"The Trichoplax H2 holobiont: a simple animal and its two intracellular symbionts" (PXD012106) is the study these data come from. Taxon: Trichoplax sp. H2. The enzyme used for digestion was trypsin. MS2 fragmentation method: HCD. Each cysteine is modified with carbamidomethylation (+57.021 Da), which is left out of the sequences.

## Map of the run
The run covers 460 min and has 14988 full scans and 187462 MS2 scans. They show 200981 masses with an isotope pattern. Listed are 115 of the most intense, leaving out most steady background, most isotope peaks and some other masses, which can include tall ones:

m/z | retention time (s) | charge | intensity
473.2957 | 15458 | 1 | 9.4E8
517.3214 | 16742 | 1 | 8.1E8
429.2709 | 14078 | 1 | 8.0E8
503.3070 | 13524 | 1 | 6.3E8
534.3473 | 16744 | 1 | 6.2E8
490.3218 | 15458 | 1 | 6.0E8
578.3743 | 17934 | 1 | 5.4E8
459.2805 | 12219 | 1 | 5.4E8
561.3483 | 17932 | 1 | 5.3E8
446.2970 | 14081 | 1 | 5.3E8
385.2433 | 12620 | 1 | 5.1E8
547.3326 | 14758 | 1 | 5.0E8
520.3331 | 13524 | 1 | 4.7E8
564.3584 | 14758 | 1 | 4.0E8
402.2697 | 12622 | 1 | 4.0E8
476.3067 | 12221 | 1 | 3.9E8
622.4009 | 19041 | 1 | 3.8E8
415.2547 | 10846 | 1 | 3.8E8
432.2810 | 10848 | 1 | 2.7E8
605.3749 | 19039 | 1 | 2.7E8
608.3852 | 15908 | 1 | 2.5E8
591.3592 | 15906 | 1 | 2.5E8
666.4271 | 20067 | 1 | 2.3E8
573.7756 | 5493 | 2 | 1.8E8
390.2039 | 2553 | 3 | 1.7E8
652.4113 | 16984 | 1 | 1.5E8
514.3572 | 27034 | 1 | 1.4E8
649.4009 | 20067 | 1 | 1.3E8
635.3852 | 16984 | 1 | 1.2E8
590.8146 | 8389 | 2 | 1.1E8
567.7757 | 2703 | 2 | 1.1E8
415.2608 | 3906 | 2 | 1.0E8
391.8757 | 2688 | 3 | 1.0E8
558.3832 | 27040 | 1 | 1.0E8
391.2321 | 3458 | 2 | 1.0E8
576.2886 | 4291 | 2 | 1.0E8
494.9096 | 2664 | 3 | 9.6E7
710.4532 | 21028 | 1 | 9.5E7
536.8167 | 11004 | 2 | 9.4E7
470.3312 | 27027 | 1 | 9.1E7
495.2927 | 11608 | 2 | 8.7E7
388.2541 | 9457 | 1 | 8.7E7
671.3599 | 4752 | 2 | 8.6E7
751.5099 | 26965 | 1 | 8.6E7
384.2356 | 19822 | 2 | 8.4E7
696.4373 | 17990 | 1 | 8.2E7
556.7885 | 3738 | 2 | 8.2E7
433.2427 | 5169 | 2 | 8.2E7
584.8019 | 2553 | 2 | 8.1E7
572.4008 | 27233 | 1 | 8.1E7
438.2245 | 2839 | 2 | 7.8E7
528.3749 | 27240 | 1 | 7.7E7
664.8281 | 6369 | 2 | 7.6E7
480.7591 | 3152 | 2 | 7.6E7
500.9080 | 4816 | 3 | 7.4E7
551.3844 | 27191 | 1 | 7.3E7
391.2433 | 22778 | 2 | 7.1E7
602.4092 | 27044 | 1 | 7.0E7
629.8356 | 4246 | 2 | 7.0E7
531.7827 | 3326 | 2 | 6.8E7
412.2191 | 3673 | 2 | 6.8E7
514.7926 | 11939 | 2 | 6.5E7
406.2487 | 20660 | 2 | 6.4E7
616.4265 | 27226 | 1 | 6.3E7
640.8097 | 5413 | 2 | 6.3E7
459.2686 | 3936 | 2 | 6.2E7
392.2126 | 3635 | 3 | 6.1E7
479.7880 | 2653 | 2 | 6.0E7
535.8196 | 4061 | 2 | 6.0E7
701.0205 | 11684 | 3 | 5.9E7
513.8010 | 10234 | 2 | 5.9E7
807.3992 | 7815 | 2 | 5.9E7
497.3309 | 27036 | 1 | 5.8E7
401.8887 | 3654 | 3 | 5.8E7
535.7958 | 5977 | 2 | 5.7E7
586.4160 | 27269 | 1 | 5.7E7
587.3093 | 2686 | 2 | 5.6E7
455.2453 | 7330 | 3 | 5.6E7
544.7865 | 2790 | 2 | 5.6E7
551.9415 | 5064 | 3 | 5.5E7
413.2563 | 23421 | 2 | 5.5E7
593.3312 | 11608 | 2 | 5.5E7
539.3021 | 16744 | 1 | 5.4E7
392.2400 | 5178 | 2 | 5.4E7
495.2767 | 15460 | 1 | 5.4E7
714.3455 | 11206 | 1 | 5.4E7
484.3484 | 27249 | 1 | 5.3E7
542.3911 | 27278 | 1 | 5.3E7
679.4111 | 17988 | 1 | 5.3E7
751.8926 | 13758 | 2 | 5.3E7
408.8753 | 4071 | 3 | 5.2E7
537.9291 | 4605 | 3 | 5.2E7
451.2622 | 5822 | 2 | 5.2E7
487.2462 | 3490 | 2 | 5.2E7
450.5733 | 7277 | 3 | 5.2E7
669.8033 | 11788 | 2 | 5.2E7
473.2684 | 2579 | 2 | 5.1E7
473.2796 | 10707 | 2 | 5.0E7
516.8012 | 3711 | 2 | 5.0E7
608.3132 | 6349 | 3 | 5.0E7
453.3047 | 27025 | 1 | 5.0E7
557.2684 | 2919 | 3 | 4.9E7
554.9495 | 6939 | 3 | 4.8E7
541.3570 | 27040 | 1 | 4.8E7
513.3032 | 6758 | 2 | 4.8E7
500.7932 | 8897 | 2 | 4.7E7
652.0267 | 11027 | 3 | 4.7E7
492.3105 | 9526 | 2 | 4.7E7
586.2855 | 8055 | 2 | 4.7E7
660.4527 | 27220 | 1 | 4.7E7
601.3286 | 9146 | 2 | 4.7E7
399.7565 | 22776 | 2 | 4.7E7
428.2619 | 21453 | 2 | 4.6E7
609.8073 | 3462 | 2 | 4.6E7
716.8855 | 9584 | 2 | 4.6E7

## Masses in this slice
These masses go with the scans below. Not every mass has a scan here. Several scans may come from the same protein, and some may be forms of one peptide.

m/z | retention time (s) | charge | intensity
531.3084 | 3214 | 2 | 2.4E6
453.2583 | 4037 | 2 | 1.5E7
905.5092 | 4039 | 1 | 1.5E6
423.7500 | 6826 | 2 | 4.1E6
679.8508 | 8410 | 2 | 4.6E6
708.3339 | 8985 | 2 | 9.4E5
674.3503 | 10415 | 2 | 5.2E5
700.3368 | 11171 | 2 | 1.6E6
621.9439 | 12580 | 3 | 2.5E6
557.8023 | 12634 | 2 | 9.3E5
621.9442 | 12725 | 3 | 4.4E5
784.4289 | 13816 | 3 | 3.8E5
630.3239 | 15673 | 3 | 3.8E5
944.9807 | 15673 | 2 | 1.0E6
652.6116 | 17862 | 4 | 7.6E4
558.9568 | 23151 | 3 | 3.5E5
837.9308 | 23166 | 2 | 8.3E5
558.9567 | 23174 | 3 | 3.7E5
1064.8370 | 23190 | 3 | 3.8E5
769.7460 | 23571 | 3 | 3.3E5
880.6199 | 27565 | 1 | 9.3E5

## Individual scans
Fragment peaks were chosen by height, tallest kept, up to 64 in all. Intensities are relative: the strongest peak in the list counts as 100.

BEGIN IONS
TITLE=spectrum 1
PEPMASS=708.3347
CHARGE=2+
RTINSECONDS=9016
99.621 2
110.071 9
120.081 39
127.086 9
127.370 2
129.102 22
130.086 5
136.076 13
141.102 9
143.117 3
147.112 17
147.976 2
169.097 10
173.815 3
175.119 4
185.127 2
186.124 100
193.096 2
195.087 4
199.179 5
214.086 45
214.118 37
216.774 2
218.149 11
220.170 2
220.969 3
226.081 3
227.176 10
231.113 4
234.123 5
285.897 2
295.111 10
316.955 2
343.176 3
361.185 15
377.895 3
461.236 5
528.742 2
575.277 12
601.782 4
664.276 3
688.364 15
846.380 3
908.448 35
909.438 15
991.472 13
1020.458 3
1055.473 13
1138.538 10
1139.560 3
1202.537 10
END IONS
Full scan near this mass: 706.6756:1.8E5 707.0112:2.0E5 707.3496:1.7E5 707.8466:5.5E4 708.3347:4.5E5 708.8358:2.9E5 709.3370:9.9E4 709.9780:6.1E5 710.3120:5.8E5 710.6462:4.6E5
Candidate: NVFM[Oxidation]GYLNNEAK [0.99]
Protein: long-chain-fatty-acid--CoA ligase (TRIADDRAFT_49993, B3RRR3, Trichoplax adhaerens)
Peak annotations: 147.112 is y1 | 218.149 is y2 | 461.236 is y4 | 575.277 is y5 | 688.364 is y6 | 908.448 is y8 | 1055.473 is y9 | 1202.537 is y10 | 601.782 is y10 2+ | 214.118 is b2 | 361.185 is b3 | 129.102 is y1-H2O | 130.086 is y1-NH3 | 343.176 is b3-H2O | 186.124 is a2 | 295.111 is internal-FM[Oxidation] | 120.081 is imm. F | 136.076 is imm. Y

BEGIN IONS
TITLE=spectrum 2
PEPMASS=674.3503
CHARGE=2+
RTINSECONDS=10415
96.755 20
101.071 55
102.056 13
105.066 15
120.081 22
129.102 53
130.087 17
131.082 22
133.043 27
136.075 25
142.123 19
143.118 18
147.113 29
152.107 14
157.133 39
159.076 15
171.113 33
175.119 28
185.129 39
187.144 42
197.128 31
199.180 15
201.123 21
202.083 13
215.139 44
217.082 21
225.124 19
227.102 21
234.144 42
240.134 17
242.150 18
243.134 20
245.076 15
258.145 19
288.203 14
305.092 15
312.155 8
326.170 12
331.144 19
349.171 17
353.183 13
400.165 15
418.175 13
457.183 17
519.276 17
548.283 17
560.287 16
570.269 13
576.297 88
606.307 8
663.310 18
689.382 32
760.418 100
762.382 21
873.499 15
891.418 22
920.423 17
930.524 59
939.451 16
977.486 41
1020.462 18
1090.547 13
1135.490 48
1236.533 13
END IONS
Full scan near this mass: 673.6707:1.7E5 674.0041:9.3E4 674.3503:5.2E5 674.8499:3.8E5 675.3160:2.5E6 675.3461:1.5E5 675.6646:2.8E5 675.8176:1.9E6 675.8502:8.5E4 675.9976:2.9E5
Candidate: LGSCGIAIGGLDSK [0.99]
Protein: long-chain-fatty-acid--CoA ligase (TRIADDRAFT_49993, B3RRR3, Trichoplax adhaerens)
Peak annotations: 147.113 is y1 | 234.144 is y2 | 349.171 is y3 | 519.276 is y5 | 576.297 is y6 | 689.382 is y7 | 760.418 is y8 | 873.499 is y9 | 930.524 is y10 | 1090.547 is y11 | 171.113 is b2 | 258.145 is b3 | 418.175 is b4 | 129.102 is y1-H2O | 130.087 is y1-NH3 | 240.134 is b3-H2O | 400.165 is b4-H2O | 457.183 is b5-H2O | 570.269 is b6-H2O | 143.118 is a2 | 242.150 is internal-GIA | 305.092 is internal-GSC | 331.144 is internal-CGI | 133.043 is imm. C(cam)

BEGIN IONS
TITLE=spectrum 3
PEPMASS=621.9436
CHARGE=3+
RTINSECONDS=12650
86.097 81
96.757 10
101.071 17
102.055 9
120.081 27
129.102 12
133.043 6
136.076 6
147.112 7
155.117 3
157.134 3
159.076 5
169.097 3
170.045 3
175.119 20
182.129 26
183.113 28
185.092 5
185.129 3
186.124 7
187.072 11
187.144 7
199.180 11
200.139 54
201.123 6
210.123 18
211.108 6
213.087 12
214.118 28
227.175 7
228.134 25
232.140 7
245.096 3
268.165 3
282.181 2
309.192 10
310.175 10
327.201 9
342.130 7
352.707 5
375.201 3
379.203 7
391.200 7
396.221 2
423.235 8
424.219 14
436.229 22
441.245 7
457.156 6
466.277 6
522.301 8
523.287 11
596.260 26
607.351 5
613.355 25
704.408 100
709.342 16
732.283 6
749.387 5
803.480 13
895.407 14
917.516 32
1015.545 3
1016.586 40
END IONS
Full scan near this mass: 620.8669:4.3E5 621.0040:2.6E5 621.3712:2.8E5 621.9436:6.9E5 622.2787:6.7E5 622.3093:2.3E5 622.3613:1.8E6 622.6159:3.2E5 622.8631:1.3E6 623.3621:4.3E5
Candidate: IDQPDEDGVGELCGFGR [0.90]
Protein: long-chain-fatty-acid--CoA ligase (TRIADDRAFT_49993, B3RRR3, Trichoplax adhaerens)
Peak annotations: 175.119 is y1 | 232.140 is y2 | 436.229 is y4 | 596.260 is y5 | 709.342 is y6 | 895.407 is y8 | 211.108 is b2-H2O | 201.123 is a2 | 214.118 is internal-GVG | 342.130 is internal-PDE | 457.156 is internal-PDED | 86.097 is imm. L/I | 101.071 is imm. Q | 102.055 is imm. E | 120.081 is imm. F | 133.043 is imm. C(cam)
Probably mixed in: QVVNVPSFVVR, charge 2, m/z 622.36; its peaks: 228.134 is b2 | 327.201 is b3 | 441.245 is b4 | 607.351 is y5 | 704.408 is y6 | 803.480 is y7 | 917.516 is y8 | 1016.586 is y9

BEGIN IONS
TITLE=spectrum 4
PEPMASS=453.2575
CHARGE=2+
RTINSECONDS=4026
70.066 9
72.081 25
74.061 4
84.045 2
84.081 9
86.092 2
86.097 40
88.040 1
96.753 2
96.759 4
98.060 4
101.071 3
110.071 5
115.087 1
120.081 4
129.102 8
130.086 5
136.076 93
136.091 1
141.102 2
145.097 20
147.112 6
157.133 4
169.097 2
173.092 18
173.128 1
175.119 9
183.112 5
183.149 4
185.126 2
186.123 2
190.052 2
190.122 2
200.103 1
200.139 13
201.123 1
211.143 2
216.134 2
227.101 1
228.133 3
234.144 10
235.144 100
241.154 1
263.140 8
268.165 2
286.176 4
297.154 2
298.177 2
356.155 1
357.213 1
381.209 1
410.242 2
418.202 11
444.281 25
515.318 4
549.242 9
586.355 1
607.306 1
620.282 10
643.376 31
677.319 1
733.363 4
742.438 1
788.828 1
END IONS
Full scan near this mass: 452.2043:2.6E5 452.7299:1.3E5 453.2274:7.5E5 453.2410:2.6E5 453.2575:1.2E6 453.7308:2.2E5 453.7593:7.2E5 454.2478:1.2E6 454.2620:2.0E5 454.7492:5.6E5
Candidate: YVGAAPISK [0.99]
Protein: long-chain-fatty-acid--CoA ligase (TRIADDRAFT_49993, B3RRR3, Trichoplax adhaerens)
Peak annotations: 147.112 is y1 | 234.144 is y2 | 444.281 is y4 | 515.318 is y5 | 586.355 is y6 | 643.376 is y7 | 742.438 is y8 | 263.140 is b2 | 129.102 is y1-H2O | 130.086 is y1-NH3 | 216.134 is y2-H2O | 235.144 is a2 | 141.102 is internal-AP-CO | 169.097 is internal-AP | 173.128 is internal-IS-CO | 183.112 is internal-IS-H2O | 183.149 is internal-PI-CO | 200.103 is internal-GAA | 201.123 is internal-IS | 211.143 is internal-PI | 228.133 is internal-VGA | 297.154 is internal-GAAP | 298.177 is internal-PIS | 70.066 is imm. P | 72.081 is imm. V | 84.081 is imm. K-NH3 | 86.097 is imm. L/I | 136.076 is imm. Y
Probably mixed in: TALAMGADR, charge 2, m/z 453.23; its peaks: 173.092 is b2 | 175.119 is y1 | 286.176 is b3 | 357.213 is b4 | 418.202 is y4 | 549.242 is y5 | 620.282 is y6 | 733.363 is y7

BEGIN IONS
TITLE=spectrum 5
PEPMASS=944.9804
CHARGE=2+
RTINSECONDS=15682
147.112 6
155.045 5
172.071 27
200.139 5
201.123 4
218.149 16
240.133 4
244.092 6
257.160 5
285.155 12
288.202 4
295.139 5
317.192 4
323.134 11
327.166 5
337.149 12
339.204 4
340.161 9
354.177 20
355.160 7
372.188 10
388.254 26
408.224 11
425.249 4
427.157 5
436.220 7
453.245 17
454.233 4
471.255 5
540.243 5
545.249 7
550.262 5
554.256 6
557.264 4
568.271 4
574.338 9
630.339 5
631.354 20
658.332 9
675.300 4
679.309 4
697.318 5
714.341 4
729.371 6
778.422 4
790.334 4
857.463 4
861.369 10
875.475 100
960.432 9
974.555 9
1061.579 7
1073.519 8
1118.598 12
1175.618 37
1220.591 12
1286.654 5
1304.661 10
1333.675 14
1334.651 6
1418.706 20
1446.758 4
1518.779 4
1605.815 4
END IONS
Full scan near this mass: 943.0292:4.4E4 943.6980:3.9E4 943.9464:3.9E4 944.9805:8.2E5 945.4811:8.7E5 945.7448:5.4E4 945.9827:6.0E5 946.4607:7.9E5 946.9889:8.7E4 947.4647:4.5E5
Candidate: GNLSVNEGGSVPFGWGIAK [0.99]
Protein: long-chain-fatty-acid--CoA ligase (TRIADDRAFT_49993, B3RRR3, Trichoplax adhaerens)
Peak annotations: 147.112 is y1 | 218.149 is y2 | 388.254 is y4 | 574.338 is y5 | 631.354 is y6 | 778.422 is y7 | 875.475 is y8 | 1061.579 is y10 | 1118.598 is y11 | 1175.618 is y12 | 1304.661 is y13 | 1418.706 is y14 | 172.071 is b2 | 285.155 is b3 | 372.188 is b4 | 471.255 is b5 | 714.341 is b7 | 200.139 is y2-H2O | 201.123 is y2-NH3 | 1286.654 is y13-H2O | 155.045 is b2-NH3 | 354.177 is b4-H2O | 355.160 is b4-NH3 | 453.245 is b5-H2O | 454.233 is b5-NH3 | 568.271 is b6-NH3 | 697.318 is b7-NH3 | 257.160 is a3 | 244.092 is internal-NE | 545.249 is internal-PFGWG | 658.332 is internal-PFGWGI

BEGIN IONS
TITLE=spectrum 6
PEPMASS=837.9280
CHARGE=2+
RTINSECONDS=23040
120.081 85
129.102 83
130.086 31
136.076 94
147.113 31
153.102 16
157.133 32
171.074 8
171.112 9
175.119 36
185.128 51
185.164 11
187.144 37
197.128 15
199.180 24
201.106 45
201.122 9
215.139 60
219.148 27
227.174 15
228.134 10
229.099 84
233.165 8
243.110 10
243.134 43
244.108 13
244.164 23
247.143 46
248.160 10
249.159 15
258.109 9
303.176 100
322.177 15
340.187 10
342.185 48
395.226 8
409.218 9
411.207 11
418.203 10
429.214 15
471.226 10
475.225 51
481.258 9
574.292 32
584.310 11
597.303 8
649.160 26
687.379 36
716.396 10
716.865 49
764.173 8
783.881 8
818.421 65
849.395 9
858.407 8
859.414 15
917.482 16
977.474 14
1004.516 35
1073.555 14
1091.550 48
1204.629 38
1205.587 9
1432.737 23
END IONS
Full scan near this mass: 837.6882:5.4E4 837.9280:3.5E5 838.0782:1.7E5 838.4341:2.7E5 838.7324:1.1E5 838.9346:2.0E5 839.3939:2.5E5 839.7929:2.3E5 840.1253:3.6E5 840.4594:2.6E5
Candidate: ELPMLSSVMLVGDQR [0.99]
Protein: long-chain-fatty-acid--CoA ligase (TRIADDRAFT_49993, B3RRR3, Trichoplax adhaerens)
Peak annotations: 175.119 is y1 | 303.176 is y2 | 418.203 is y3 | 475.225 is y4 | 574.292 is y5 | 687.379 is y6 | 818.421 is y7 | 917.482 is y8 | 1004.516 is y9 | 1091.550 is y10 | 1204.629 is y11 | 1432.737 is y13 | 716.865 is y13 2+ | 243.134 is b2 | 340.187 is b3 | 471.226 is b4 | 584.310 is b5 | 322.177 is b3-H2O | 215.139 is a2 | 342.185 is internal-LPM | 429.214 is internal-PMLS

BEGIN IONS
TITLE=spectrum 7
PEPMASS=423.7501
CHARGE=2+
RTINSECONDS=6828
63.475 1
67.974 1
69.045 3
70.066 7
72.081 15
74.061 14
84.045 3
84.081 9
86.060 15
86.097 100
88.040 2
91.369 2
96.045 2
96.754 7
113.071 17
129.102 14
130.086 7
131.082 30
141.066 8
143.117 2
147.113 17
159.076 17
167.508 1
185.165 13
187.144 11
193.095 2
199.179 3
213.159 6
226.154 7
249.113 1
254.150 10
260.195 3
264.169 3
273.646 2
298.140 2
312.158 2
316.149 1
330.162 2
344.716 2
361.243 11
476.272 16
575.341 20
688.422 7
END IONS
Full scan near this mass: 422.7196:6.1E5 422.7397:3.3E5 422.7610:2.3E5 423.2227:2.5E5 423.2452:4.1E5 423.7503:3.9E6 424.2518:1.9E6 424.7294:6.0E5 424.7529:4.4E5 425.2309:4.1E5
Candidate: GTLVDTLK [0.99]
Protein: long-chain-fatty-acid--CoA ligase (TRIADDRAFT_49993, B3RRR3, Trichoplax adhaerens)
Peak annotations: 147.113 is y1 | 260.195 is y2 | 361.243 is y3 | 476.272 is y4 | 575.341 is y5 | 688.422 is y6 | 344.716 is y6 2+ | 159.076 is b2 | 129.102 is y1-H2O | 130.086 is y1-NH3 | 141.066 is b2-H2O | 254.150 is b3-H2O | 131.082 is a2 | 185.165 is internal-LV-CO | 213.159 is internal-LV | 298.140 is internal-VDT-H2O | 316.149 is internal-VDT | 72.081 is imm. V | 74.061 is imm. T | 84.081 is imm. K-NH3 | 86.097 is imm. L/I | 88.040 is imm. D

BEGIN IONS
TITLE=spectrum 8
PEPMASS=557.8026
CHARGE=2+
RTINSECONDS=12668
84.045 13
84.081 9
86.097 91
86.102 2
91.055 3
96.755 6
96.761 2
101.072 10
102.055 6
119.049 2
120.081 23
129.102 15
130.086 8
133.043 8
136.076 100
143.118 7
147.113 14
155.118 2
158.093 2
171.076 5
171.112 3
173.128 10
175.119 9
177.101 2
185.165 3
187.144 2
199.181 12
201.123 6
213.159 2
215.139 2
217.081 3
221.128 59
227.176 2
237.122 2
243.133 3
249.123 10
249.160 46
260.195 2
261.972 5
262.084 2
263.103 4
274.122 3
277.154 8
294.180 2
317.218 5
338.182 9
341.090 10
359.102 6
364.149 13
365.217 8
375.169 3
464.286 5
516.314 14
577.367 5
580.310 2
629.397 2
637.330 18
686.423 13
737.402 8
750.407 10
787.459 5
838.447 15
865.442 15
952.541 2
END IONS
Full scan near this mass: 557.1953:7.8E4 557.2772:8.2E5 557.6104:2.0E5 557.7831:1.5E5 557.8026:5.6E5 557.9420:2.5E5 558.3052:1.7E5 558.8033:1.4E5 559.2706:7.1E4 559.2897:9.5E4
Candidate: YLTCLVAFK [0.99]
Protein: long-chain-fatty-acid--CoA ligase (TRIADDRAFT_49993, B3RRR3, Trichoplax adhaerens)
Peak annotations: 147.113 is y1 | 294.180 is y2 | 365.217 is y3 | 464.286 is y4 | 577.367 is y5 | 737.402 is y6 | 838.447 is y7 | 277.154 is b2 | 129.102 is y1-H2O | 130.086 is y1-NH3 | 249.160 is a2 | 143.118 is internal-VA-CO | 171.112 is internal-VA | 185.165 is internal-LV-CO | 187.144 is internal-LT-CO | 213.159 is internal-LV | 215.139 is internal-LT | 262.084 is internal-TC | 274.122 is internal-CL | 375.169 is internal-LTC | 84.081 is imm. K-NH3 | 86.097 is imm. L/I | 120.081 is imm. F | 133.043 is imm. C(cam) | 136.076 is imm. Y
Probably mixed in: TFDLGIEYR, charge 2, m/z 557.28; its peaks: 175.119 is y1 | 249.123 is b2 | 338.182 is y2 | 364.149 is b3 | 580.310 is y4 | 637.330 is y5 | 750.407 is y6 | 865.442 is y7

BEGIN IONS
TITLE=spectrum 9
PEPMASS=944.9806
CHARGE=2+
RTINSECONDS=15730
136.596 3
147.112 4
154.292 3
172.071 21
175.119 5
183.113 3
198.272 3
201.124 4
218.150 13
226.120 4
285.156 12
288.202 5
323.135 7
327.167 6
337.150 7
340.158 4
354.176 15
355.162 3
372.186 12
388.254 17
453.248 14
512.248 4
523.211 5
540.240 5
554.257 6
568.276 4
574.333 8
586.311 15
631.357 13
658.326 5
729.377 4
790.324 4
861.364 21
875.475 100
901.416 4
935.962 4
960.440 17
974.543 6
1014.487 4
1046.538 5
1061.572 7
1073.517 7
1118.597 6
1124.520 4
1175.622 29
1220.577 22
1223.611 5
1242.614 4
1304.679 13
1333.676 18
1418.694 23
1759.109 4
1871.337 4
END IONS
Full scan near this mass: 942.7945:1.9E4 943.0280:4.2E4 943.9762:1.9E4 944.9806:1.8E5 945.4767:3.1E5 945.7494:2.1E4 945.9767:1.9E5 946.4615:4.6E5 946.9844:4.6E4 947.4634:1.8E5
Same precursor as scan 5. The peaks in common include that scan's y4, y5, y6, y8, y10, y11, y12 and y14.
Candidate: GNLSVNEGGSVPFGWGIAK [0.99]
Protein: long-chain-fatty-acid--CoA ligase (TRIADDRAFT_49993, B3RRR3, Trichoplax adhaerens)
Peak annotations: 147.112 is y1 | 218.150 is y2 | 388.254 is y4 | 574.333 is y5 | 631.357 is y6 | 875.475 is y8 | 974.543 is y9 | 1061.572 is y10 | 1118.597 is y11 | 1175.622 is y12 | 1418.694 is y14 | 172.071 is b2 | 285.156 is b3 | 372.186 is b4 | 1014.487 is b11 | 201.124 is y2-NH3 | 354.176 is b4-H2O | 355.162 is b4-NH3 | 453.248 is b5-H2O | 568.276 is b6-NH3
Probably mixed in: SGGNQILFLVADNEDAAR, charge 2, m/z 945.48; its peaks: 175.119 is y1 | 861.364 is y8 | 960.440 is y9 | 1073.517 is y10 | 1333.676 is y12

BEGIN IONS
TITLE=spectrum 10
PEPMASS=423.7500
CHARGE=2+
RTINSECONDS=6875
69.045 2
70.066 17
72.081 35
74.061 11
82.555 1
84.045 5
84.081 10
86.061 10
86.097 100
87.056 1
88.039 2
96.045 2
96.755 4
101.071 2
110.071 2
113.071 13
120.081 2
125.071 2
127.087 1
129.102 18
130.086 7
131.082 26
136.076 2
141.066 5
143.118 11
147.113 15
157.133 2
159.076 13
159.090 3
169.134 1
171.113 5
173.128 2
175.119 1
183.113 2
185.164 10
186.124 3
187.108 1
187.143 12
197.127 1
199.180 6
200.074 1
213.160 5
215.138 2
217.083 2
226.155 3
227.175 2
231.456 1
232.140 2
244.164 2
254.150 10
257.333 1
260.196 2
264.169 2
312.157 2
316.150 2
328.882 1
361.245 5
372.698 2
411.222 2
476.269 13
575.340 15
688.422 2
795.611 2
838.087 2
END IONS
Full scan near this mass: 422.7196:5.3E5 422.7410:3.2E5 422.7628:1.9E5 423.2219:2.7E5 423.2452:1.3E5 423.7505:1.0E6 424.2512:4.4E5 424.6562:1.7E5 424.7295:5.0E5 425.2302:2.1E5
Same precursor as scan 7. The peaks in common include that scan's b2, y1, y2, y3, y4, y5 and y6.
Candidate: GTLVDTLK [0.99]
Protein: long-chain-fatty-acid--CoA ligase (TRIADDRAFT_49993, B3RRR3, Trichoplax adhaerens)
Peak annotations: 147.113 is y1 | 260.196 is y2 | 361.245 is y3 | 476.269 is y4 | 575.340 is y5 | 688.422 is y6 | 159.076 is b2 | 129.102 is y1-H2O | 130.086 is y1-NH3 | 141.066 is b2-H2O | 254.150 is b3-H2O | 131.082 is a2 | 244.164 is a3 | 185.164 is internal-LV-CO | 187.143 is internal-TL-CO | 197.127 is internal-TL-H2O | 213.160 is internal-LV | 215.138 is internal-TL | 217.083 is internal-DT | 316.150 is internal-VDT | 72.081 is imm. V | 74.061 is imm. T | 84.081 is imm. K-NH3 | 86.097 is imm. L/I | 88.039 is imm. D

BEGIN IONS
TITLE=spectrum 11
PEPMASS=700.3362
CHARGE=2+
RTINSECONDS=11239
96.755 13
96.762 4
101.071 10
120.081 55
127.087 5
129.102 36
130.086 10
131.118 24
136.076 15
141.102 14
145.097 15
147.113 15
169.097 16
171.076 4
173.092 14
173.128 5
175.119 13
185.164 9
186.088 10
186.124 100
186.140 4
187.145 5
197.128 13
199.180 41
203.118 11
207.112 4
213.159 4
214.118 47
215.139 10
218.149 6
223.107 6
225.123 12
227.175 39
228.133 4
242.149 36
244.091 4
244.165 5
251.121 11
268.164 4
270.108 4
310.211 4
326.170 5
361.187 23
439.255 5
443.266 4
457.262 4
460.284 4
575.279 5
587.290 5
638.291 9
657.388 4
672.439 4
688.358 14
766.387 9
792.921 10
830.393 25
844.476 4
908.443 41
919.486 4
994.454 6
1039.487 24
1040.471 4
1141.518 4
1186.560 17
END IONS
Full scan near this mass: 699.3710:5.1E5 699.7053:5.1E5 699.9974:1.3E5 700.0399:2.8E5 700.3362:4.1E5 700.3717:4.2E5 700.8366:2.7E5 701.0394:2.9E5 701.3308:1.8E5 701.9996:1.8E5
Against scan 1, this peptide measures about 16.00 Da lighter. The peaks in common include scan 1's b2, b3, y1, y2, y5, y6 and y8. Moved by the same mass: scan 1's y9 to 1039.487, y10 to 1186.560.
Candidate: NVFMGYLNNEAK [0.99]
Protein: long-chain-fatty-acid--CoA ligase (TRIADDRAFT_49993, B3RRR3, Trichoplax adhaerens)
Peak annotations: 147.113 is y1 | 218.149 is y2 | 575.279 is y5 | 688.358 is y6 | 908.443 is y8 | 1039.487 is y9 | 1186.560 is y10 | 214.118 is b2 | 361.187 is b3 | 129.102 is y1-H2O | 130.086 is y1-NH3 | 186.124 is a2 | 228.133 is internal-LN | 244.091 is internal-NE | 120.081 is imm. F | 136.076 is imm. Y

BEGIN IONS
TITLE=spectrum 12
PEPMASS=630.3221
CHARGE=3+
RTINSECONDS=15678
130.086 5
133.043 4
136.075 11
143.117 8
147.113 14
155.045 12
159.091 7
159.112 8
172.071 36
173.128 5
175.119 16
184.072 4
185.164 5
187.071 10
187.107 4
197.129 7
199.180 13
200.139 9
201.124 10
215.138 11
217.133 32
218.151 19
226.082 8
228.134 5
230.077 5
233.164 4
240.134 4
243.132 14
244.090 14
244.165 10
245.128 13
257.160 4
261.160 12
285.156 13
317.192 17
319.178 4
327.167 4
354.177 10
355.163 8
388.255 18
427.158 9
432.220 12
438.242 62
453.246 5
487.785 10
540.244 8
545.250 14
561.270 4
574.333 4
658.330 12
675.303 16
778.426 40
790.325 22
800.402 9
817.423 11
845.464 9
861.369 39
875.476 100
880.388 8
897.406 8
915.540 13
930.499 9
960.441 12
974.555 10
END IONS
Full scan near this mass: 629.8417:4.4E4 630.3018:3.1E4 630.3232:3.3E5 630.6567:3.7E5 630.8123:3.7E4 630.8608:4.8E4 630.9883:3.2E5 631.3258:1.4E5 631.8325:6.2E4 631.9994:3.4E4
The same neutral mass as scan 5, in a different charge state and at about the same time. The peaks in common include that scan's b2, b3, y1, y2, y4, y5, y7 and y8.
Candidate: GNLSVNEGGSVPFGWGIAK [0.99]
Protein: long-chain-fatty-acid--CoA ligase (TRIADDRAFT_49993, B3RRR3, Trichoplax adhaerens)
Peak annotations: 147.113 is y1 | 218.151 is y2 | 388.255 is y4 | 574.333 is y5 | 778.426 is y7 | 875.476 is y8 | 438.242 is y8 2+ | 974.555 is y9 | 172.071 is b2 | 285.156 is b3 | 130.086 is y1-NH3 | 200.139 is y2-H2O | 201.124 is y2-NH3 | 155.045 is b2-NH3 | 354.177 is b4-H2O | 355.163 is b4-NH3 | 453.246 is b5-H2O | 897.406 is b10-H2O | 257.160 is a3 | 159.112 is internal-SV-CO | 187.071 is internal-EG | 187.107 is internal-SV | 197.129 is internal-VP | 217.133 is internal-PF-CO | 228.134 is internal-NL | 245.128 is internal-PF | 545.250 is internal-PFGWG | 658.330 is internal-PFGWGI | 159.091 is imm. W

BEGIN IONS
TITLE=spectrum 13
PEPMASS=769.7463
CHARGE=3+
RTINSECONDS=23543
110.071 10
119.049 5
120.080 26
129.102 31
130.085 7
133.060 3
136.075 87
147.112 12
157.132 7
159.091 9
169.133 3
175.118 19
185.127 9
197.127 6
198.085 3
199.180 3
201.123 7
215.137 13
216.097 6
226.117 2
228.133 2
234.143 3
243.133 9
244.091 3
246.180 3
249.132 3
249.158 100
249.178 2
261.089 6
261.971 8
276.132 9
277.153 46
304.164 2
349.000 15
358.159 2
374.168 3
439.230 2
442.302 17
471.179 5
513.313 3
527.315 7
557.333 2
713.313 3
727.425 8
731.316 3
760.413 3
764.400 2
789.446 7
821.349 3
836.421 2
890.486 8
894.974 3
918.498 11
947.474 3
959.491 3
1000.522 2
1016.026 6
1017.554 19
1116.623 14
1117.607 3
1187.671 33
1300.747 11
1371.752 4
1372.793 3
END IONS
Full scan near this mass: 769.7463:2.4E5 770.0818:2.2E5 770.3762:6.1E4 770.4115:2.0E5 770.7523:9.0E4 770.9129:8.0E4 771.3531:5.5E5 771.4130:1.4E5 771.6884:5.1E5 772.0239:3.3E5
Candidate: YILEDSNTAIAVVENTASLKR [0.99]
Protein: long-chain-fatty-acid--CoA ligase (TRIADDRAFT_49993, B3RRR3, Trichoplax adhaerens)
Peak annotations: 175.118 is y1 | 789.446 is y7 | 918.498 is y8 | 1017.554 is y9 | 1116.623 is y10 | 1187.671 is y11 | 1300.747 is y12 | 894.974 is y17 2+ | 959.491 is y18 2+ | 1016.026 is y19 2+ | 277.153 is b2 | 557.333 is y5-NH3 | 1000.522 is y9-NH3 | 249.158 is a2 | 157.132 is internal-AI-CO | 185.127 is internal-AI | 198.085 is internal-NT-H2O | 201.123 is internal-SL | 215.137 is internal-LE-CO | 216.097 is internal-NT | 243.133 is internal-LE | 244.091 is internal-EN | 358.159 is internal-LED | 136.075 is imm. Y

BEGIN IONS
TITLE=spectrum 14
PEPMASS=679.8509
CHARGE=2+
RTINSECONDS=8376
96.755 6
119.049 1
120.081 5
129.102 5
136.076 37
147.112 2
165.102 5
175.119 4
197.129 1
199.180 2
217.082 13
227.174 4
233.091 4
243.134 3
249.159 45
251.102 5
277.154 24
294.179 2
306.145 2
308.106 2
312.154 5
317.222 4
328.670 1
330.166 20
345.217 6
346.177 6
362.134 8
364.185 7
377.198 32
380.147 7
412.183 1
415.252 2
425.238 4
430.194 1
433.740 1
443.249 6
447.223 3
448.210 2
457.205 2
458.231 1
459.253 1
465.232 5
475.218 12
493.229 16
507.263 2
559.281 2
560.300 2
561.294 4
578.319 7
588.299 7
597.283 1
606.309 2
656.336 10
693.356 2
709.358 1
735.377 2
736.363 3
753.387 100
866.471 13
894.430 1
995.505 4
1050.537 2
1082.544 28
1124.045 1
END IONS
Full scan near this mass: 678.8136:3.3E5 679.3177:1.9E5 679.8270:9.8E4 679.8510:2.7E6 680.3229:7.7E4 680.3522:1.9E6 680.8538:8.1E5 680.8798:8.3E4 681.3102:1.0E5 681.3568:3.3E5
Candidate: LYSELPPTGPER [0.99]
Protein: long-chain-fatty-acid--CoA ligase (TRIADDRAFT_49993, B3RRR3, Trichoplax adhaerens)
Peak annotations: 175.119 is y1 | 458.231 is y4 | 559.281 is y5 | 656.336 is y6 | 328.670 is y6 2+ | 753.387 is y7 | 377.198 is y7 2+ | 866.471 is y8 | 433.740 is y8 2+ | 995.505 is y9 | 1082.544 is y10 | 277.154 is b2 | 364.185 is b3 | 493.229 is b4 | 606.309 is b5 | 735.377 is y7-H2O | 736.363 is y7-NH3 | 346.177 is b3-H2O | 475.218 is b4-H2O | 588.299 is b5-H2O | 249.159 is a2 | 465.232 is a4 | 578.319 is a5 | 217.082 is internal-SE | 233.091 is internal-YS-H2O | 243.134 is internal-EL | 251.102 is internal-YS | 312.154 is internal-SEL-H2O | 330.166 is internal-SEL | 362.134 is internal-YSE-H2O | 380.147 is internal-YSE | 136.076 is imm. Y

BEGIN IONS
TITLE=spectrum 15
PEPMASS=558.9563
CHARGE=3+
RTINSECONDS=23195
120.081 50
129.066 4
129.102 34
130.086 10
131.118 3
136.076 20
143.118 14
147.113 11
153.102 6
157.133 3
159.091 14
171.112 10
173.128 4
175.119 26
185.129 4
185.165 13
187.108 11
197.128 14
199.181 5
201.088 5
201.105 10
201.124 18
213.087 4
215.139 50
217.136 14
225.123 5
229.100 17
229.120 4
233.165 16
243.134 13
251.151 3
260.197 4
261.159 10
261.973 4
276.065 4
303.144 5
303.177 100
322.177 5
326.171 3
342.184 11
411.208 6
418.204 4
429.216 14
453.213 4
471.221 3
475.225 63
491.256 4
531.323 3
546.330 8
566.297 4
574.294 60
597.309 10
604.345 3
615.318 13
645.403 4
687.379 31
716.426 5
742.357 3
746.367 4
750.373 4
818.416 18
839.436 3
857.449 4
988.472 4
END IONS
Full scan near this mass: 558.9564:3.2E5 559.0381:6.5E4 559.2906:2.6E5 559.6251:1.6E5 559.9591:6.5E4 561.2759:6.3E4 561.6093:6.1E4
The same neutral mass as scan 6, in a different charge state, but 3 min later. The peaks in common include that scan's b2, y1, y2, y3, y4, y5, y6 and y7.
Candidate: ELPMLSSVMLVGDQR [0.99]
Protein: long-chain-fatty-acid--CoA ligase (TRIADDRAFT_49993, B3RRR3, Trichoplax adhaerens)
Peak annotations: 175.119 is y1 | 303.177 is y2 | 418.204 is y3 | 475.225 is y4 | 574.294 is y5 | 687.379 is y6 | 818.416 is y7 | 243.134 is b2 | 857.449 is b8 | 225.123 is b2-H2O | 322.177 is b3-H2O | 453.213 is b4-H2O | 566.297 is b5-H2O | 839.436 is b8-H2O | 215.139 is a2 | 173.128 is internal-LS-CO | 187.108 is internal-SV | 201.105 is internal-PM-CO | 201.124 is internal-LS | 229.100 is internal-PM | 342.184 is internal-LPM | 429.216 is internal-PMLS | 615.318 is internal-PMLSSV

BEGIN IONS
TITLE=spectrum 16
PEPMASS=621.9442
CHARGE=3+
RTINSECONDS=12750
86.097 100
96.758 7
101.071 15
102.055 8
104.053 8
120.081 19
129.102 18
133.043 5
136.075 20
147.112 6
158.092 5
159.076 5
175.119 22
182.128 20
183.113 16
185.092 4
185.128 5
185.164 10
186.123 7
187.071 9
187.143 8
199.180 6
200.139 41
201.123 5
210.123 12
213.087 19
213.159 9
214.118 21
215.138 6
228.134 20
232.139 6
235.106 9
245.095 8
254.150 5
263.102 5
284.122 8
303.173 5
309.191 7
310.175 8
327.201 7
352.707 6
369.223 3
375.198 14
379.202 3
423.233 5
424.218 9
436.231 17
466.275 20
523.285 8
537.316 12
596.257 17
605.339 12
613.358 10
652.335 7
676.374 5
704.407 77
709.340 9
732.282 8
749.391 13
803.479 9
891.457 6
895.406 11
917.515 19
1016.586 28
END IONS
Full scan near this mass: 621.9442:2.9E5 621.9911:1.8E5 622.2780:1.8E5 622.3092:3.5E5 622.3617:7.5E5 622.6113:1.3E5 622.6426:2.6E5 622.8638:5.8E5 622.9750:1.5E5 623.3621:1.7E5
Same precursor as scan 3, but 2 min later. The peaks in common include scan 3's y1, y2, y4, y5, y6 and y8.
Candidate: IDQPDEDGVGELCGFGR [0.90]
Protein: long-chain-fatty-acid--CoA ligase (TRIADDRAFT_49993, B3RRR3, Trichoplax adhaerens)
Peak annotations: 175.119 is y1 | 232.139 is y2 | 379.202 is y3 | 436.231 is y4 | 596.257 is y5 | 709.340 is y6 | 895.406 is y8 | 158.092 is y1-NH3 | 201.123 is a2 | 214.118 is internal-GVG | 86.097 is imm. L/I | 101.071 is imm. Q | 102.055 is imm. E | 120.081 is imm. F | 133.043 is imm. C(cam)
Probably mixed in: ASIPM[Oxidation]VDTGDIPDAPPPR, charge 3, m/z 622.31; its peaks: 159.076 is b2 | 369.223 is y3 | 466.275 is y4 | 537.316 is y5 | 652.335 is y6 | 749.391 is y7

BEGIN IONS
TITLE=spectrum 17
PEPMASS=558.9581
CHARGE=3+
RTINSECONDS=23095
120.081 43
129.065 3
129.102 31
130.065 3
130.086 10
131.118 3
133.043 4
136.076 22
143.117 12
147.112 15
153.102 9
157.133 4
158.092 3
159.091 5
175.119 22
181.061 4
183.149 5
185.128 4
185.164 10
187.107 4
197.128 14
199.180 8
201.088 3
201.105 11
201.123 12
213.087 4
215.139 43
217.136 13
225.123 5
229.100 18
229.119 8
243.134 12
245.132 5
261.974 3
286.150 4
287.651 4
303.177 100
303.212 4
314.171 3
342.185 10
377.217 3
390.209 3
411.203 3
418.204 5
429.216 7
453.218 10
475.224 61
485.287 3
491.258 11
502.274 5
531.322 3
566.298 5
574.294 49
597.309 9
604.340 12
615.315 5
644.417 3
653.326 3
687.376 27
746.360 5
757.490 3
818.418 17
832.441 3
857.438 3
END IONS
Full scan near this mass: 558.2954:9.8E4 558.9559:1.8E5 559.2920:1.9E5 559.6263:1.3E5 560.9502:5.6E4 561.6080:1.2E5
Same precursor as scan 15, but 2 min earlier. Recurring here: scan 15's b8, y1, y2, y3, y4, y5, y6 and y7.
Candidate: ELPMLSSVMLVGDQR [0.99]
Protein: long-chain-fatty-acid--CoA ligase (TRIADDRAFT_49993, B3RRR3, Trichoplax adhaerens)
Peak annotations: 175.119 is y1 | 303.177 is y2 | 418.204 is y3 | 475.224 is y4 | 574.294 is y5 | 287.651 is y5 2+ | 687.376 is y6 | 818.418 is y7 | 243.134 is b2 | 857.438 is b8 | 158.092 is y1-NH3 | 286.150 is y2-NH3 | 225.123 is b2-H2O | 453.218 is b4-H2O | 566.298 is b5-H2O | 653.326 is b6-H2O | 215.139 is a2 | 187.107 is internal-SV | 201.105 is internal-PM-CO | 201.123 is internal-LS | 217.136 is internal-ML-CO | 229.100 is internal-PM | 245.132 is internal-ML | 342.185 is internal-LPM | 429.216 is internal-PMLS | 615.315 is internal-PMLSSV

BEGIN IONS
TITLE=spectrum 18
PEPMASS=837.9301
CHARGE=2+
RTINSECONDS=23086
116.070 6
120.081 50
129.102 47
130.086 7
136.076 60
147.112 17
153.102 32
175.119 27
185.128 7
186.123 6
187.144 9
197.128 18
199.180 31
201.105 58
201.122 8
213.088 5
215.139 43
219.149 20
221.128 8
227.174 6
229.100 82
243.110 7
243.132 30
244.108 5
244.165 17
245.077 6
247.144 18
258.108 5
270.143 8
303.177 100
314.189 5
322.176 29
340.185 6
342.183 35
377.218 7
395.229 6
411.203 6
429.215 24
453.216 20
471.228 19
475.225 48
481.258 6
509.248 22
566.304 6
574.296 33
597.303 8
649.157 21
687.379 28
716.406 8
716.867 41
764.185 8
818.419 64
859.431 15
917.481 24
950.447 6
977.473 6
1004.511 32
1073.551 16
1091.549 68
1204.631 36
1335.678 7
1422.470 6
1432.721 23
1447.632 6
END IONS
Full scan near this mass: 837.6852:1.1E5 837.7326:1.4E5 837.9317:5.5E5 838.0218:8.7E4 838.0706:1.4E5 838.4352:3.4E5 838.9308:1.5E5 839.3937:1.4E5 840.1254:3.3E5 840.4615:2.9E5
The same neutral mass as scan 15, at another charge, but 2 min earlier. Shared peaks include that scan's b2, y1, y2, y4, y5, y6 and y7.
Candidate: ELPMLSSVMLVGDQR [0.99]
Protein: long-chain-fatty-acid--CoA ligase (TRIADDRAFT_49993, B3RRR3, Trichoplax adhaerens)
Peak annotations: 175.119 is y1 | 303.177 is y2 | 475.225 is y4 | 574.296 is y5 | 687.379 is y6 | 818.419 is y7 | 917.481 is y8 | 1004.511 is y9 | 1091.549 is y10 | 1204.631 is y11 | 1335.678 is y12 | 1432.721 is y13 | 716.867 is y13 2+ | 243.132 is b2 | 340.185 is b3 | 471.228 is b4 | 1073.551 is y10-H2O | 322.176 is b3-H2O | 453.216 is b4-H2O | 566.304 is b5-H2O | 215.139 is a2 | 201.105 is internal-PM-CO | 201.122 is internal-LS | 229.100 is internal-PM | 342.183 is internal-LPM | 429.215 is internal-PMLS

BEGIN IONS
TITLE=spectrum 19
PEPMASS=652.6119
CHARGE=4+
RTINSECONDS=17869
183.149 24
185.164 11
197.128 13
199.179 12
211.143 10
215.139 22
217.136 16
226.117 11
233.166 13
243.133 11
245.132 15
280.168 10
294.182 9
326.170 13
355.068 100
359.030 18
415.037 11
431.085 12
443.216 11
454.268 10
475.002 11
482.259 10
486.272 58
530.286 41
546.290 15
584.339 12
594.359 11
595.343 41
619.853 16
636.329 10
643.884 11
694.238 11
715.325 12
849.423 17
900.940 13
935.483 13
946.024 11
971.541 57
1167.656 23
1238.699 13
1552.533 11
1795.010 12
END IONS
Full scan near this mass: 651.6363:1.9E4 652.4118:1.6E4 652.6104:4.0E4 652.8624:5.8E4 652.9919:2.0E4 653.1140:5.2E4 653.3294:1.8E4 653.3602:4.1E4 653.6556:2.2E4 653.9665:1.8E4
Candidate: QKEIIITSGGENVAPVPIEEDIKK [0.60]
Protein: long-chain-fatty-acid--CoA ligase (TRIADDRAFT_49993, B3RRR3, Trichoplax adhaerens), if the peptide is right
Peak annotations: 971.541 is y8 | 486.272 is y8 2+ | 1167.656 is y10 | 584.339 is y10 2+ | 1238.699 is y11 | 619.853 is y11 2+ | 482.259 is b4-NH3 | 594.359 is b5-H2O | 595.343 is b5-NH3 | 294.182 is internal-PVP

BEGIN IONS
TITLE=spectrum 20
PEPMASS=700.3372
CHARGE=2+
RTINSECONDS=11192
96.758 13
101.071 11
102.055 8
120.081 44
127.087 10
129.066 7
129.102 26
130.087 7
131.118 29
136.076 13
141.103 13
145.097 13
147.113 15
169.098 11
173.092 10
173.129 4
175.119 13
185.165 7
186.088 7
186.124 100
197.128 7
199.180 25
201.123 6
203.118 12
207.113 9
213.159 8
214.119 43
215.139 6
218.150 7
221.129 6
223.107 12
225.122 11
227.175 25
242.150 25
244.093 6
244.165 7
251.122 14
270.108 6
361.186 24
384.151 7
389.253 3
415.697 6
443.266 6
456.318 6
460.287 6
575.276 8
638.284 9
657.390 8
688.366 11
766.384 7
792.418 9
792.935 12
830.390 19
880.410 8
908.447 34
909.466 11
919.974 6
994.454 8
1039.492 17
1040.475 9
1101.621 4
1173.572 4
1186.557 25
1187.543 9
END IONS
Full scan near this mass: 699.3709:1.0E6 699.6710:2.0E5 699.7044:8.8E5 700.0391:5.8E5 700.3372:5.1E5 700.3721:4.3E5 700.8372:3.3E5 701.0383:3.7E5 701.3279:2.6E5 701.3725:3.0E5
The same precursor as scan 11. Recurring here: that scan's b3, y1, y2, y5, y6, y8, y9 and y10.
Candidate: NVFMGYLNNEAK [0.99]
Protein: long-chain-fatty-acid--CoA ligase (TRIADDRAFT_49993, B3RRR3, Trichoplax adhaerens)
Peak annotations: 147.113 is y1 | 218.150 is y2 | 575.276 is y5 | 688.366 is y6 | 908.447 is y8 | 1039.492 is y9 | 1186.557 is y10 | 214.119 is b2 | 361.186 is b3 | 129.102 is y1-H2O | 130.087 is y1-NH3 | 201.123 is y2-NH3 | 186.124 is a2 | 244.093 is internal-NE | 102.055 is imm. E | 120.081 is imm. F | 136.076 is imm. Y

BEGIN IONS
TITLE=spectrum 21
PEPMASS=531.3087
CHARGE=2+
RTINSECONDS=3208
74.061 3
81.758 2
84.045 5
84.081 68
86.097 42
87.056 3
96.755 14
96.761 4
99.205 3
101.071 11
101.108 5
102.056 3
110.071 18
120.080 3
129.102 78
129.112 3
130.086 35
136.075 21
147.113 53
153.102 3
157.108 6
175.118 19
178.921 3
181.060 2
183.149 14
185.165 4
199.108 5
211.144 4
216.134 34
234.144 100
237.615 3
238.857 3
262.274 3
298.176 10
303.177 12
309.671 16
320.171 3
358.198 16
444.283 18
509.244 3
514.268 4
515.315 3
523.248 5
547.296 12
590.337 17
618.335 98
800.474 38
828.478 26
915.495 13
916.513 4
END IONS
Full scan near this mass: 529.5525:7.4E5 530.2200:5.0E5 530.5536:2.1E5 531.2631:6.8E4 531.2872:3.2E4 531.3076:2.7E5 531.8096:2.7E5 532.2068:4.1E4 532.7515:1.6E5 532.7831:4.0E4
Against scan 4, this peptide measures about 156.10 Da heavier. Recurring here: scan 4's y1, y2, y4 and y5.
Candidate: RYVGAAPISK [0.99]
Protein: long-chain-fatty-acid--CoA ligase (TRIADDRAFT_49993, B3RRR3, Trichoplax adhaerens)
Peak annotations: 147.113 is y1 | 234.144 is y2 | 444.283 is y4 | 515.315 is y5 | 320.171 is b2 | 547.296 is b5 | 618.335 is b6 | 309.671 is b6 2+ | 358.198 is b7 2+ | 828.478 is b8 | 915.495 is b9 | 129.102 is y1-H2O | 130.086 is y1-NH3 | 216.134 is y2-H2O | 129.112 is a1 | 590.337 is a6 | 800.474 is a8 | 183.149 is internal-PI-CO | 211.144 is internal-PI | 298.176 is internal-PIS | 84.081 is imm. K-NH3 | 86.097 is imm. L/I | 101.108 is imm. K | 136.075 is imm. Y

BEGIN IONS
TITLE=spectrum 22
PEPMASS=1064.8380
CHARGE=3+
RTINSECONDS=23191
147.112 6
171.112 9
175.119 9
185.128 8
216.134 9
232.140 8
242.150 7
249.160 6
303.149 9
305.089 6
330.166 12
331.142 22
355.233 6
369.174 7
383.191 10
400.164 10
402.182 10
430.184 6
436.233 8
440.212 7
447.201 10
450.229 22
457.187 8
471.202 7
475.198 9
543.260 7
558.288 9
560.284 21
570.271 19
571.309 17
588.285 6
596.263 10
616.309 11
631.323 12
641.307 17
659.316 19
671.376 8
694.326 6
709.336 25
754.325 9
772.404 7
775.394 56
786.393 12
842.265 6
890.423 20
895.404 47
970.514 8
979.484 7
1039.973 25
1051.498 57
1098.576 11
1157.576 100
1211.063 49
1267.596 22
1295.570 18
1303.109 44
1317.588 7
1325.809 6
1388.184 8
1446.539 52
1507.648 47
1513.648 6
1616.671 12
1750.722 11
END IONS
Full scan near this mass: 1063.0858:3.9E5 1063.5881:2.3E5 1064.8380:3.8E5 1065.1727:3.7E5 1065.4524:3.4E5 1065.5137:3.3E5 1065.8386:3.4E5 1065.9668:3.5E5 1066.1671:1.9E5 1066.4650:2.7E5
Compared with scan 16, this peptide measures about 1328.68 Da heavier. The peaks in common include scan 16's y1, y2, y4, y5, y6 and y8.
Candidate: LGSCGIAIGGLDSKIDQPDEDGVGELCGFGR [0.98]
Protein: long-chain-fatty-acid--CoA ligase (TRIADDRAFT_49993, B3RRR3, Trichoplax adhaerens)
Peak annotations: 175.119 is y1 | 232.140 is y2 | 436.233 is y4 | 596.263 is y5 | 709.336 is y6 | 895.404 is y8 | 1051.498 is y10 | 1295.570 is y12 | 1507.648 is y14 | 754.325 is y14 2+ | 1750.722 is y16 | 1039.973 is y19 2+ | 1211.063 is y23 2+ | 1267.596 is y24 2+ | 1303.109 is y25 2+ | 1388.184 is y27 2+ | 171.112 is b2 | 475.198 is b5 | 588.285 is b6 | 659.316 is b7 | 772.404 is b8 | 400.164 is b4-H2O | 457.187 is b5-H2O | 570.271 is b6-H2O | 641.307 is b7-H2O | 447.201 is a5 | 560.284 is a6 | 631.323 is a7 | 185.128 is internal-IA | 216.134 is internal-SK | 242.150 is internal-GIA | 305.089 is internal-GSC | 331.142 is internal-CGI | 355.233 is internal-GIAI | 402.182 is internal-CGIA

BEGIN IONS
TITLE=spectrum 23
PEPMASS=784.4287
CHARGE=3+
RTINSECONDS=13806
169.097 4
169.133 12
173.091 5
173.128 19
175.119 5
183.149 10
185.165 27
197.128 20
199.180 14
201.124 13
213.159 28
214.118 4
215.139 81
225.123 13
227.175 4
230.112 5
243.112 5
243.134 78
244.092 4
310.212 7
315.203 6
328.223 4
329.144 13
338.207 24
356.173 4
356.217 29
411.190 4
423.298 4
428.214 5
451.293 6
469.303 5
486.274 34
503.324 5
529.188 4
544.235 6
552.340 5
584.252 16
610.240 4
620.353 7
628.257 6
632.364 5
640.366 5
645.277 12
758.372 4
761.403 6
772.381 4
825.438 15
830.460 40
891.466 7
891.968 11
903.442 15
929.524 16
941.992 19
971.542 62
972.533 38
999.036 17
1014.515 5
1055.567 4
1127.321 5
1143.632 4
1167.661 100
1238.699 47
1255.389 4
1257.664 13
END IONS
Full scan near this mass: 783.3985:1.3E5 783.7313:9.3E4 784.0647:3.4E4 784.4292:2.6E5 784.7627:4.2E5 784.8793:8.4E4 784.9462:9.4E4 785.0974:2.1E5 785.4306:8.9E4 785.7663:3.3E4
Candidate: EIIITSGGENVAPVPIEEDIKK [0.99]
Protein: long-chain-fatty-acid--CoA ligase (TRIADDRAFT_49993, B3RRR3, Trichoplax adhaerens)
Peak annotations: 503.324 is y4 | 632.364 is y5 | 761.403 is y6 | 971.542 is y8 | 486.274 is y8 2+ | 1167.661 is y10 | 1238.699 is y11 | 891.466 is y17 2+ | 941.992 is y18 2+ | 243.134 is b2 | 356.217 is b3 | 469.303 is b4 | 1014.515 is b10 | 225.123 is b2-H2O | 338.207 is b3-H2O | 451.293 is b4-H2O | 552.340 is b5-H2O | 215.139 is a2 | 328.223 is a3 | 169.097 is internal-AP | 169.133 is internal-PV-CO | 197.128 is internal-PV | 199.180 is internal-II-CO | 214.118 is internal-NV | 227.175 is internal-II | 244.092 is internal-EN | 310.212 is internal-VPI | 584.252 is internal-PIEED | 891.968 is y17 2+ 13C

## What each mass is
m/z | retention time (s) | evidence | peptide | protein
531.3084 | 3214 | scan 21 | RYVGAAPISK | long-chain-fatty-acid--CoA ligase (B3RRR3)
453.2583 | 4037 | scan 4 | YVGAAPISK | long-chain-fatty-acid--CoA ligase (B3RRR3)
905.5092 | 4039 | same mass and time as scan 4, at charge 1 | YVGAAPISK | long-chain-fatty-acid--CoA ligase (B3RRR3)
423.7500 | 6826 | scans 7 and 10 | GTLVDTLK | long-chain-fatty-acid--CoA ligase (B3RRR3)
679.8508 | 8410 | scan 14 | LYSELPPTGPER | long-chain-fatty-acid--CoA ligase (B3RRR3)
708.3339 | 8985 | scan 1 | NVFM[Oxidation]GYLNNEAK | long-chain-fatty-acid--CoA ligase (B3RRR3)
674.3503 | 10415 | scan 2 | LGSCGIAIGGLDSK | long-chain-fatty-acid--CoA ligase (B3RRR3)
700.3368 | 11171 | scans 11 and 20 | NVFMGYLNNEAK | long-chain-fatty-acid--CoA ligase (B3RRR3)
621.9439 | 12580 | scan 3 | IDQPDEDGVGELCGFGR | long-chain-fatty-acid--CoA ligase (B3RRR3)
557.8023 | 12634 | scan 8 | YLTCLVAFK | long-chain-fatty-acid--CoA ligase (B3RRR3)
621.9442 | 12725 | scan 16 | IDQPDEDGVGELCGFGR | long-chain-fatty-acid--CoA ligase (B3RRR3)
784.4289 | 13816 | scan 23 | EIIITSGGENVAPVPIEEDIKK | long-chain-fatty-acid--CoA ligase (B3RRR3)
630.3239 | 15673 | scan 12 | GNLSVNEGGSVPFGWGIAK | long-chain-fatty-acid--CoA ligase (B3RRR3)
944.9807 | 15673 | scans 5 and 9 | GNLSVNEGGSVPFGWGIAK | long-chain-fatty-acid--CoA ligase (B3RRR3)
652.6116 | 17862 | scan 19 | QKEIIITSGGENVAPVPIEEDIKK (uncertain) | long-chain-fatty-acid--CoA ligase (B3RRR3), if the peptide is right
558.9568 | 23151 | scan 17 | ELPMLSSVMLVGDQR | long-chain-fatty-acid--CoA ligase (B3RRR3)
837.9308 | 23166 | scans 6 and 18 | ELPMLSSVMLVGDQR | long-chain-fatty-acid--CoA ligase (B3RRR3)
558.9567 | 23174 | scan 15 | ELPMLSSVMLVGDQR | long-chain-fatty-acid--CoA ligase (B3RRR3)
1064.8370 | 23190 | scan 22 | LGSCGIAIGGLDSKIDQPDEDGVGELCGFGR | long-chain-fatty-acid--CoA ligase (B3RRR3)
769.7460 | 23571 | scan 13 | YILEDSNTAIAVVENTASLKR | long-chain-fatty-acid--CoA ligase (B3RRR3)
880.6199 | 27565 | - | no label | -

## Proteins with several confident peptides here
- Scans 1, 2, 3, 4, 5, 6, 7, 8, 9, 10, 11, 12, 13, 14, 15, 16, 17, 18, 20, 21, 22 and 23: 13 peptides of long-chain-fatty-acid--CoA ligase (TRIADDRAFT_49993, B3RRR3, Trichoplax adhaerens). These scans cover residues 70-90, 182-193, 230-237, 283-301, 320-329, 365-407, 440-476 and 478-486 of its 594 residues. Scan 19 may belong here too.